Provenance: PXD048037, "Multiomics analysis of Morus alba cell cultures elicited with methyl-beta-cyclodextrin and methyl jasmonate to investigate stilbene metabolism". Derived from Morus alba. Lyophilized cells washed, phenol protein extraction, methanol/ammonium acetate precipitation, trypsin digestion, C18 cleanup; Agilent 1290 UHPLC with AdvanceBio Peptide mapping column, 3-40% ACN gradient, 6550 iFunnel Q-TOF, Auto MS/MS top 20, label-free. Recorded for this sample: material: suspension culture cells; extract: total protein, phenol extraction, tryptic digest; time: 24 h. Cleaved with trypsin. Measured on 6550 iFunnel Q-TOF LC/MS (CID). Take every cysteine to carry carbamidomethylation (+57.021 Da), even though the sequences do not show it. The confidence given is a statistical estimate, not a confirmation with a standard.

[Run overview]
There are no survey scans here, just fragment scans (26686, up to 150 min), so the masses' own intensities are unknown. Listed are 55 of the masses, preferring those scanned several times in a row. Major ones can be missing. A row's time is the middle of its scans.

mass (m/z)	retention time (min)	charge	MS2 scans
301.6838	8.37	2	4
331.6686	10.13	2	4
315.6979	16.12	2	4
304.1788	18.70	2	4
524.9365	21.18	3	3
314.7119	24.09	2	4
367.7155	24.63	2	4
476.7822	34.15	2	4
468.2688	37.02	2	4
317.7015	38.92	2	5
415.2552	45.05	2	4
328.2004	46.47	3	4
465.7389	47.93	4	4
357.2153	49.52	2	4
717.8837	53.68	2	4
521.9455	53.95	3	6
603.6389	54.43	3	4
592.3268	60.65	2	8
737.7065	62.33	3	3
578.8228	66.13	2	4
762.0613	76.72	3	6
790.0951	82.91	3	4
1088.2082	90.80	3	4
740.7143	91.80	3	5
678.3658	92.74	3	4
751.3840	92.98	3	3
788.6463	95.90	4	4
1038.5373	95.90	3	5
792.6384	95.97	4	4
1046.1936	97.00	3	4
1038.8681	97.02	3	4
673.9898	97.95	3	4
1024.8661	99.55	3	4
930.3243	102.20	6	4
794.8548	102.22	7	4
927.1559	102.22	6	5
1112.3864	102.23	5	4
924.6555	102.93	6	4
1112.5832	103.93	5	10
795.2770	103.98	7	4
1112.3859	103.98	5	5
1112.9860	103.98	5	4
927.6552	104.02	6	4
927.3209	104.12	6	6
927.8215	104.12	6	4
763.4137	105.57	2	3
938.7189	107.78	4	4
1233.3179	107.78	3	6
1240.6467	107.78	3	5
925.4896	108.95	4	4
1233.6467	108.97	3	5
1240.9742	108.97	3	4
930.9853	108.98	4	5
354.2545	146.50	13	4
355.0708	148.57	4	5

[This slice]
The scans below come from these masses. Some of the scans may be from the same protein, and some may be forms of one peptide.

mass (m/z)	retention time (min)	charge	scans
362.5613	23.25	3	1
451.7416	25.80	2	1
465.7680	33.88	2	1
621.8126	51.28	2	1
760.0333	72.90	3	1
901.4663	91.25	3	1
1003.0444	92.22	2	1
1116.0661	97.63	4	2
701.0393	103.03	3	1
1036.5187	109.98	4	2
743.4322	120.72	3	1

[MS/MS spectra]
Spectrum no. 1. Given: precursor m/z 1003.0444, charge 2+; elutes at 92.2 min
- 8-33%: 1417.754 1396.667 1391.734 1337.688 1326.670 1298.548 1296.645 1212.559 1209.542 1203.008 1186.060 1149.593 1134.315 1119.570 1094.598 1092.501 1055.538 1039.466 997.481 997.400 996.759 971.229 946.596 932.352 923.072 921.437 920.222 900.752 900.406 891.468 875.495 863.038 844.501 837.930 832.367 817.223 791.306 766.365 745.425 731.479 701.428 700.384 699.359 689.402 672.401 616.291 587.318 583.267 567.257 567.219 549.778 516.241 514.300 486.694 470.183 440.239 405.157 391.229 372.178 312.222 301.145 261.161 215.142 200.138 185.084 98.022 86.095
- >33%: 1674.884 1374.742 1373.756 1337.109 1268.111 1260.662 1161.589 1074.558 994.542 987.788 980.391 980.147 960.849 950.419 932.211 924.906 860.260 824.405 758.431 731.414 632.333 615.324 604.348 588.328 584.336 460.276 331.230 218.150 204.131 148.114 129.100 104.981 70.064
Best match: LFASNVLVSGMQGLGAEIAK, 99%
From: E1 ubiquitin-activating enzyme (L484_011695, W9QQR2, Morus notabilis)
Peak labels: 218.150 y2 +AK; 331.230 y3 +I; 460.276 y4 +E; 588.328 y6 +GA; 701.428 y7 +L; 758.431 y8 +G; 1074.558 y11 +GMQ; 1161.589 y12 +S; 1260.662 y13 +V; 1373.756 y14 +L; 261.161 b2 +LF; 632.333 b6; 745.425 b7 +L; 844.501 b8 +V; 1119.570 b11 +SGM; 1417.754 b14 +QGL; 1674.884 b17 +GAE; 200.138 y2-18; 516.241 b5-17; 615.324 b6-17; 604.348 a6; 994.542 p-17(2+); 86.095 imm L/I

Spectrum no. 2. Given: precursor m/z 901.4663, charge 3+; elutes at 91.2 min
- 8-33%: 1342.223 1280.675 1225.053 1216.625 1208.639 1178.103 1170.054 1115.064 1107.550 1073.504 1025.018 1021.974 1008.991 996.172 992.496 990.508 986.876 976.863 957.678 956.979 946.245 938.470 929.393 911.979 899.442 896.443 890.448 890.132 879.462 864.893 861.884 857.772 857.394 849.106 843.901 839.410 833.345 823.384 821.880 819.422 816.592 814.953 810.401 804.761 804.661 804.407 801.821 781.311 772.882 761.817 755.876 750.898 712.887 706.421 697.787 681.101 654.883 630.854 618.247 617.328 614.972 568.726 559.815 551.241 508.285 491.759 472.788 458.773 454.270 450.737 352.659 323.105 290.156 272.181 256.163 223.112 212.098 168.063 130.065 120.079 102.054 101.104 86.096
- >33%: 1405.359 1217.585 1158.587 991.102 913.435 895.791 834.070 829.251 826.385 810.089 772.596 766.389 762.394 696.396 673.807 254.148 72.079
Best match: no reliable match

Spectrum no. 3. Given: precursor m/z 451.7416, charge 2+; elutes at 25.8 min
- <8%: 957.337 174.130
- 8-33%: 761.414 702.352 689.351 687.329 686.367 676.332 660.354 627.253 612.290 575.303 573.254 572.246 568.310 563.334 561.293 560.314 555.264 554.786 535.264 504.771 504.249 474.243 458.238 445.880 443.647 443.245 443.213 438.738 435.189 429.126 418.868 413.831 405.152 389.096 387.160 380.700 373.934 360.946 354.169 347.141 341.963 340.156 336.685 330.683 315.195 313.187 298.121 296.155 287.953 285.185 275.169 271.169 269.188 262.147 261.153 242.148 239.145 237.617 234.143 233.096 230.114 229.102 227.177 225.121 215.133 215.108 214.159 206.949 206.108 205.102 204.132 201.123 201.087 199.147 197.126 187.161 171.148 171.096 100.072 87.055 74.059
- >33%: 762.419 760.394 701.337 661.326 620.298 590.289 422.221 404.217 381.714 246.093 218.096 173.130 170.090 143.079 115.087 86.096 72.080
Best match: none found

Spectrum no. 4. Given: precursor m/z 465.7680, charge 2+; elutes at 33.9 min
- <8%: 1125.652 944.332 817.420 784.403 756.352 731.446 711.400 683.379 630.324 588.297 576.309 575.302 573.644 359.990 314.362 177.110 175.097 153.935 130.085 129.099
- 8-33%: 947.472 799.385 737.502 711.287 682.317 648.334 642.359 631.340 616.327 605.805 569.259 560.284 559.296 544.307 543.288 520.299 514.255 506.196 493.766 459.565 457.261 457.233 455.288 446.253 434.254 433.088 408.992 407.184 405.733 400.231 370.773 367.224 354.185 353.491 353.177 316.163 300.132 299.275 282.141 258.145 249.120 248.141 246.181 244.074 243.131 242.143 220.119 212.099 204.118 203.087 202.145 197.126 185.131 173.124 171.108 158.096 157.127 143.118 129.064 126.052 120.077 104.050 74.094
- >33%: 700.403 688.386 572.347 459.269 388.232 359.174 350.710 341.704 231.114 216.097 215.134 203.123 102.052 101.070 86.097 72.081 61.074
Best match: MVQIAVNR, 90%
From: Arginine biosynthesis bifunctional protein ArgJ, chloroplastic (L484_014761, W9QLY8, Morus notabilis)
Peak labels: 388.232 y3 +VNR; 459.269 y4 +A; 572.347 y5 +I; 700.403 y6 +Q; 350.710 y6(2+); 231.114 b2 +MV; 359.174 b3 +Q; 543.288 b5 +IA; 642.359 b6 +V; 158.096 y1-17; 683.379 y6-17; 203.123 a2; 72.081 imm V; 86.097 imm L/I; 101.070 imm Q; 104.050 imm M

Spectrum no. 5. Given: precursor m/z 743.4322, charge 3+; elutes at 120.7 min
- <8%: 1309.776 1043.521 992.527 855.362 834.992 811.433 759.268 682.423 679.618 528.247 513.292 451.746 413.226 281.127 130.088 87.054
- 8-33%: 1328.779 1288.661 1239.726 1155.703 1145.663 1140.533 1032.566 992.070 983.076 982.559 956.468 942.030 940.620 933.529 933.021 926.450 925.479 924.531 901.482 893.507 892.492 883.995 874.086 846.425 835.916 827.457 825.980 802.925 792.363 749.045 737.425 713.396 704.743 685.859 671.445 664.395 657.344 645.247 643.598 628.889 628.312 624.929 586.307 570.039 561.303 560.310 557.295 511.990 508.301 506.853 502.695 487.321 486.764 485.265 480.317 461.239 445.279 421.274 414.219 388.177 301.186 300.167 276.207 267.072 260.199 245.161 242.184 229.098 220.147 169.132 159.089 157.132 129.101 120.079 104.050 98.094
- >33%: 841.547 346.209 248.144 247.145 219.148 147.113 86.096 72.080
Best match: VFVVDPMLATGGTVVAALNLIK, 99%
From: uracil phosphoribosyltransferase (L484_016969, W9QG49, Morus notabilis)
Peak labels: 147.113 y1 +K; 260.199 y2 +I; 487.321 y4 +NL; 671.445 y6 +AL; 841.547 y8 +VA; 421.274 y8(2+); 940.620 y9 +V; 1155.703 y12 +GGT; 628.889 y13(2+) +T; 664.395 y14(2+) +A; 834.992 y17(2+) +PML; 892.492 y18(2+) +D; 942.030 y19(2+) +V; 247.145 b2 +VF; 346.209 b3 +V; 445.279 b4 +V; 560.310 b5 +D; 901.482 b8 +PML; 1288.661 b13; 129.101 y1-18; 130.088 y1-17; 242.184 y2-18; 1239.726 y13-17; 1309.776 y14-18; 825.980 y17-18(2+); 883.995 y18-17(2+); 933.021 y19-18(2+); 933.529 y19-17(2+); 982.559 y20-18(2+); 983.076 y20-17(2+); 219.148 a2; 737.425 p-18(3+); 229.098 PM internal; 461.239 FVVD internal; 72.080 imm V; 86.096 imm L/I; 87.054 imm N; 104.050 imm M; 120.079 imm F

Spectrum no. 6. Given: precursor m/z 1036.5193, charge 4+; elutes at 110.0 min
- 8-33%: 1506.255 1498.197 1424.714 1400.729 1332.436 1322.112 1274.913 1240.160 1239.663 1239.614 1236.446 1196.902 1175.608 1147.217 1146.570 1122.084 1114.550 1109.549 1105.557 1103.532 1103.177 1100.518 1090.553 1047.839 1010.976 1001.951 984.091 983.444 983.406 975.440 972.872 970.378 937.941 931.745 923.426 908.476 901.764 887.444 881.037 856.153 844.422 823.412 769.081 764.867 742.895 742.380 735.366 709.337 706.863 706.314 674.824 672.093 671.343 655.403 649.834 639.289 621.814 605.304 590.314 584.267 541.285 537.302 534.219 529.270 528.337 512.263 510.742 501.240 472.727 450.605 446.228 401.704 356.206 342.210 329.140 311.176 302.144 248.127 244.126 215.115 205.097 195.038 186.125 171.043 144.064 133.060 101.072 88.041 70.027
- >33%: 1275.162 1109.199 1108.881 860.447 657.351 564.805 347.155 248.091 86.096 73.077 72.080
Best match: FRSDVPQGGLANVAATVMN[Deamidated]LHGLEAPSNYETTLIEVVDN, 45% / FRSDVPQGGLANVAATVMNLHGLEAPSNYETTLIEVVDN at M+1, 20% / FRSDVPQGGLANVAATVMNLHGLEAPSN[Deamidated]YETTLIEVVDN, 15% / other, 20%
From: 2,3-bisphosphoglycerate-independent phosphoglycerate mutase (L484_022764, W9SCE4, Morus notabilis), if the peptide is right
Peak labels (best match): 133.060 y1 +N; 248.091 y2 +D; 347.155 y3 +V; 446.228 y4 +V; 605.304 b5; 887.444 b8 +PQG; 472.727 b9(2+) +G; 529.270 b10(2+) +L; 564.805 b11(2+) +A; 621.814 b12(2+) +N; 671.343 b13(2+) +V; 706.863 b14(2+) +A; 742.380 b15(2+) +A; 1090.553 b21(2+); 1175.608 b23(2+) +GL; 1424.714 b28(2+); 1506.255 b29(2+) +Y; 329.140 y3-18; 1114.550 y10-18; 1322.112 y24-17(2+); 72.080 imm V; 86.096 imm L/I; 101.072 imm Q

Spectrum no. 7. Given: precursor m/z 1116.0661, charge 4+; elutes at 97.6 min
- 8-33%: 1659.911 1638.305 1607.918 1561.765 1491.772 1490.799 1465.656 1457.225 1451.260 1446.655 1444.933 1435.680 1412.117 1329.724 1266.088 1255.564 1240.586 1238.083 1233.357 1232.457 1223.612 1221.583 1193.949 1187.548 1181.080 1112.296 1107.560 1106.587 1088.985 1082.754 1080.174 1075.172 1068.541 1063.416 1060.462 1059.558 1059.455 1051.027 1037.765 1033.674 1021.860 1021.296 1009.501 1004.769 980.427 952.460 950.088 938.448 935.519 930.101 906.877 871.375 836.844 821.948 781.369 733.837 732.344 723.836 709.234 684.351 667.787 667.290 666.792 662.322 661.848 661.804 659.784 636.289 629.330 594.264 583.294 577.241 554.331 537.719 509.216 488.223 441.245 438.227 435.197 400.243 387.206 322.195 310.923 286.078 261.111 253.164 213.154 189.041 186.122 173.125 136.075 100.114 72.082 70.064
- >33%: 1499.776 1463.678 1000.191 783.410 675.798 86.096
Best match: LREETNSNDQYLPPFVIVDENGKPVGPIVDGDAVVTFNFR, 90%
From: 2,3-bisphosphoglycerate-independent phosphoglycerate mutase (L484_022764, W9SCE4, Morus notabilis)
Peak labels: 583.294 y4; 684.351 y5 +T; 783.410 y6 +V; 1068.541 y9 +DAV; 1240.586 y11 +DG; 1451.260 y27(2+); 1499.776 y28(2+) +P; 1000.191 y28(3+); 629.330 b5; 1059.455 b9; 1187.548 b10 +Q; 594.264 b10(2+); 675.798 b11(2+) +Y; 1463.678 b12 +L; 732.344 b12(2+); 952.460 b16(2+); 1266.088 b22(2+); 1561.765 b28(2+); 935.519 y8-18; 1107.560 y10-18; 1490.799 y28-18(2+); 253.164 b2-17; 666.792 b11-18(2+); 667.290 b11-17(2+); 1446.655 b12-17; 723.836 b12-17(2+); 1435.680 a12; 186.122 GK internal; 441.245 PPFV internal; 554.331 PPFVI internal; 70.064 imm P; 72.082 imm V; 86.096 imm L/I; 136.075 imm Y

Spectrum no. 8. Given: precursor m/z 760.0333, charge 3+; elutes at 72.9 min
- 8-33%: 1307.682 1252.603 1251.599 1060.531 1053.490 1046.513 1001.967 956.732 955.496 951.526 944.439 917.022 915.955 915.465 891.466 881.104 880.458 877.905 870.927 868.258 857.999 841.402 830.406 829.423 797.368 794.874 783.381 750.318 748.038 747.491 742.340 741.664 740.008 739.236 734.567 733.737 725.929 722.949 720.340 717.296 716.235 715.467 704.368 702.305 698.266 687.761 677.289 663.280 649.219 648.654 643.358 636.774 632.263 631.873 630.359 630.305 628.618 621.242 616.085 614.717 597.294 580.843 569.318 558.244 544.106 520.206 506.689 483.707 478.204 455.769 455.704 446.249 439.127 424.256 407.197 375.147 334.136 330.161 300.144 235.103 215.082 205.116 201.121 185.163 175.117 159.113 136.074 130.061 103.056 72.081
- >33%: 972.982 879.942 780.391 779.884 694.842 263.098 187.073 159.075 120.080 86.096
Best match: ADFDATVGIHPTAAEEFVTMR, 99%
From: Glutathione reductase (GR, A0A6G8IUB2, Morus alba)
Peak labels: 175.117 y1 +R; 1053.490 y9; 1251.599 y11 +PT; 694.842 y12(2+) +H; 779.884 y14(2+) +GI; 829.423 y15(2+) +V; 879.942 y16(2+) +T; 915.465 y17(2+) +A; 972.982 y18(2+) +D; 1046.513 y19(2+) +F; 187.073 b2 +AD; 334.136 b3 +F; 520.206 b5 +DA; 621.242 b6 +T; 870.927 y16-18(2+); 702.305 b7-18; 877.905 b17-18(2+); 159.075 a2; 72.081 imm V; 86.096 imm L/I; 120.080 imm F; 780.391 y14(2+) M+1; 1252.603 y11 M+1

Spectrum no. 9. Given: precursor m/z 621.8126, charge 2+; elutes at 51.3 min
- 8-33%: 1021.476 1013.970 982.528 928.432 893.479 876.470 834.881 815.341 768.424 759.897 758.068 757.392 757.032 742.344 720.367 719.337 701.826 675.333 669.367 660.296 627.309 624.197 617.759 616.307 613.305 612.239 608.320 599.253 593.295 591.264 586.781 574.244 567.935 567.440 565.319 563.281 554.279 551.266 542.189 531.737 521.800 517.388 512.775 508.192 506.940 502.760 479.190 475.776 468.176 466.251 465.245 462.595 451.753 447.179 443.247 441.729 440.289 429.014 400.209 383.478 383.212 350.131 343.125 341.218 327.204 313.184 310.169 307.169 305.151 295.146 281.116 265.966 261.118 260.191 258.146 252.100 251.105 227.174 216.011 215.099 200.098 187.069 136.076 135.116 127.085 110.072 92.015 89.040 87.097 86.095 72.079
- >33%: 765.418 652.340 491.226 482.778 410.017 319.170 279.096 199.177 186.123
Best match: YDAQISVFGSR, 99%
From: E1 ubiquitin-activating enzyme (L484_011695, W9QQR2, Morus notabilis)
Peak labels: 319.170 y3 +GSR; 652.340 y6 +SVF; 765.418 y7 +I; 383.212 y7(2+); 893.479 y8 +Q; 279.096 b2 +YD; 350.131 b3 +A; 591.264 b5 +QI; 876.470 y8-17; 574.244 b5-17; 660.296 b6-18; 251.105 a2; 563.281 a5; 613.305 p-17(2+); 313.184 AQI internal; 72.079 imm V; 86.095 imm L/I; 136.076 imm Y

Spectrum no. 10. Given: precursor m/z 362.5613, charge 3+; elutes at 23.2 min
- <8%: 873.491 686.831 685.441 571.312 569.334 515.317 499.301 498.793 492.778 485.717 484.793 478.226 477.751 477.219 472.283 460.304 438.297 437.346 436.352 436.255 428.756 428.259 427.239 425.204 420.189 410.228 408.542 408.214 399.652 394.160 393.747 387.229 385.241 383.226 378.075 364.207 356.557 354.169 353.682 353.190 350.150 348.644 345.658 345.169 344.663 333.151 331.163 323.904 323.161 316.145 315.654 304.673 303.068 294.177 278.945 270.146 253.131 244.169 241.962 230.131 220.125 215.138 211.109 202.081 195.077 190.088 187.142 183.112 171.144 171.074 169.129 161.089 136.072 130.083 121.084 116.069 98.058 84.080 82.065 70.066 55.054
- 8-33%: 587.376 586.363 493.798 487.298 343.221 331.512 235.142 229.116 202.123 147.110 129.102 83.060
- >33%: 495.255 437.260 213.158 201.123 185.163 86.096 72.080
Best match: VISTVVSRPK, 99%
From: Polyphenol oxidase (L484_012127, W9S222, Morus notabilis)
Peak labels: 147.110 y1 +K; 244.169 y2 +P; 487.298 y4 +SR; 586.363 y5 +V; 685.441 y6 +V; 343.221 y6(2+); 393.747 y7(2+) +T; 437.260 y8(2+) +S; 493.798 y9(2+) +I; 213.158 b2 +VI; 129.102 y1-18; 569.334 y5-17; 428.259 y8-18(2+); 428.756 y8-17(2+); 484.793 y9-18(2+); 383.226 b4-18; 185.163 a2; 356.557 p-18(3+); 183.112 IS-18 internal; 201.123 IS internal; 70.066 imm P; 72.080 imm V; 84.080 imm K-17; 86.096 imm L/I

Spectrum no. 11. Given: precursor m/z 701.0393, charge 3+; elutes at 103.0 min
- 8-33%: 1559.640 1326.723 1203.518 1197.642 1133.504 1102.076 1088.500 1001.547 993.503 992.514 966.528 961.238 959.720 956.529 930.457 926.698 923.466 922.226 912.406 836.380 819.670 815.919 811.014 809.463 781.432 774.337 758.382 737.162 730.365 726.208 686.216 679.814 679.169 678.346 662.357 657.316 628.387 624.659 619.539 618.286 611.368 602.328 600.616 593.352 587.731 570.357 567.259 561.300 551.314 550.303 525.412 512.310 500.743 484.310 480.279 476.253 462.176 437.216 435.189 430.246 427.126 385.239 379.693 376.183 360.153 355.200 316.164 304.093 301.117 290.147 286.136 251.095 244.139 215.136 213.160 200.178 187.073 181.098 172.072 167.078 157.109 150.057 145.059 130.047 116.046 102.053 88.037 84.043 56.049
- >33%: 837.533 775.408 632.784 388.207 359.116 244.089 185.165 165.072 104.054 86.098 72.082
Best match: VLLGDILLMDGGEPQLFDR, 99%
From: Arginine biosynthesis bifunctional protein ArgJ, chloroplastic (L484_014761, W9QLY8, Morus notabilis)
Peak labels: 290.147 y2 +DR; 437.216 y3 +F; 550.303 y4 +L; 678.346 y5 +Q; 775.408 y6 +P; 388.207 y6(2+); 1133.504 y10; 567.259 y10(2+); 632.784 y11(2+) +M; 213.160 b2 +VL; 611.368 b6; 837.533 b8 +LL; 1197.642 b12; 1326.723 b13 +E; 157.109 y1-18; 758.382 y6-17; 379.693 y6-17(2+); 500.743 y9-18(2+); 992.514 y18-18(2+); 480.279 b5-18; 185.165 a2; 304.093 MDG internal; 359.116 DGGE internal; 376.183 LFD internal; 72.082 imm V; 84.043 imm E-18; 86.098 imm L/I; 104.054 imm M

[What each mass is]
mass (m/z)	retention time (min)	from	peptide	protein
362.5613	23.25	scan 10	VISTVVSRPK	Polyphenol oxidase (W9S222)
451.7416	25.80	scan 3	unknown	-
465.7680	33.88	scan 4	MVQIAVNR	Arginine biosynthesis bifunctional protein ArgJ, chloroplastic (W9QLY8)
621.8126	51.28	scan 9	YDAQISVFGSR	E1 ubiquitin-activating enzyme (W9QQR2)
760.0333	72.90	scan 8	ADFDATVGIHPTAAEEFVTMR	Glutathione reductase (A0A6G8IUB2)
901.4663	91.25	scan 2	unknown	-
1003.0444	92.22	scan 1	LFASNVLVSGMQGLGAEIAK	E1 ubiquitin-activating enzyme (W9QQR2)
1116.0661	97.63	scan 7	LREETNSNDQYLPPFVIVDENGKPVGPIVDGDAVVTFNFR	2,3-bisphosphoglycerate-independent phosphoglycerate mutase (W9SCE4)
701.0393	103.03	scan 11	VLLGDILLMDGGEPQLFDR	Arginine biosynthesis bifunctional protein ArgJ, chloroplastic (W9QLY8)
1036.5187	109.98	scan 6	FRSDVPQGGLANVAATVMN[Deamidated]LHGLEAPSNYETTLIEVVDN (only a guess)	2,3-bisphosphoglycerate-independent phosphoglycerate mutase (W9SCE4), if the peptide is right
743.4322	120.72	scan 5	VFVVDPMLATGGTVVAALNLIK	uracil phosphoribosyltransferase (W9QG49)

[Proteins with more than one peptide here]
- Scans 1 and 9: 2 peptides of E1 ubiquitin-activating enzyme (L484_011695, W9QQR2, Morus notabilis). These scans cover residues 105-124 and 487-497 of its 1093 residues.
- Scans 4 and 11: 2 peptides of Arginine biosynthesis bifunctional protein ArgJ, chloroplastic (L484_014761, W9QLY8, Morus notabilis). These scans cover residues 182-189 and 314-332 of its 382 residues.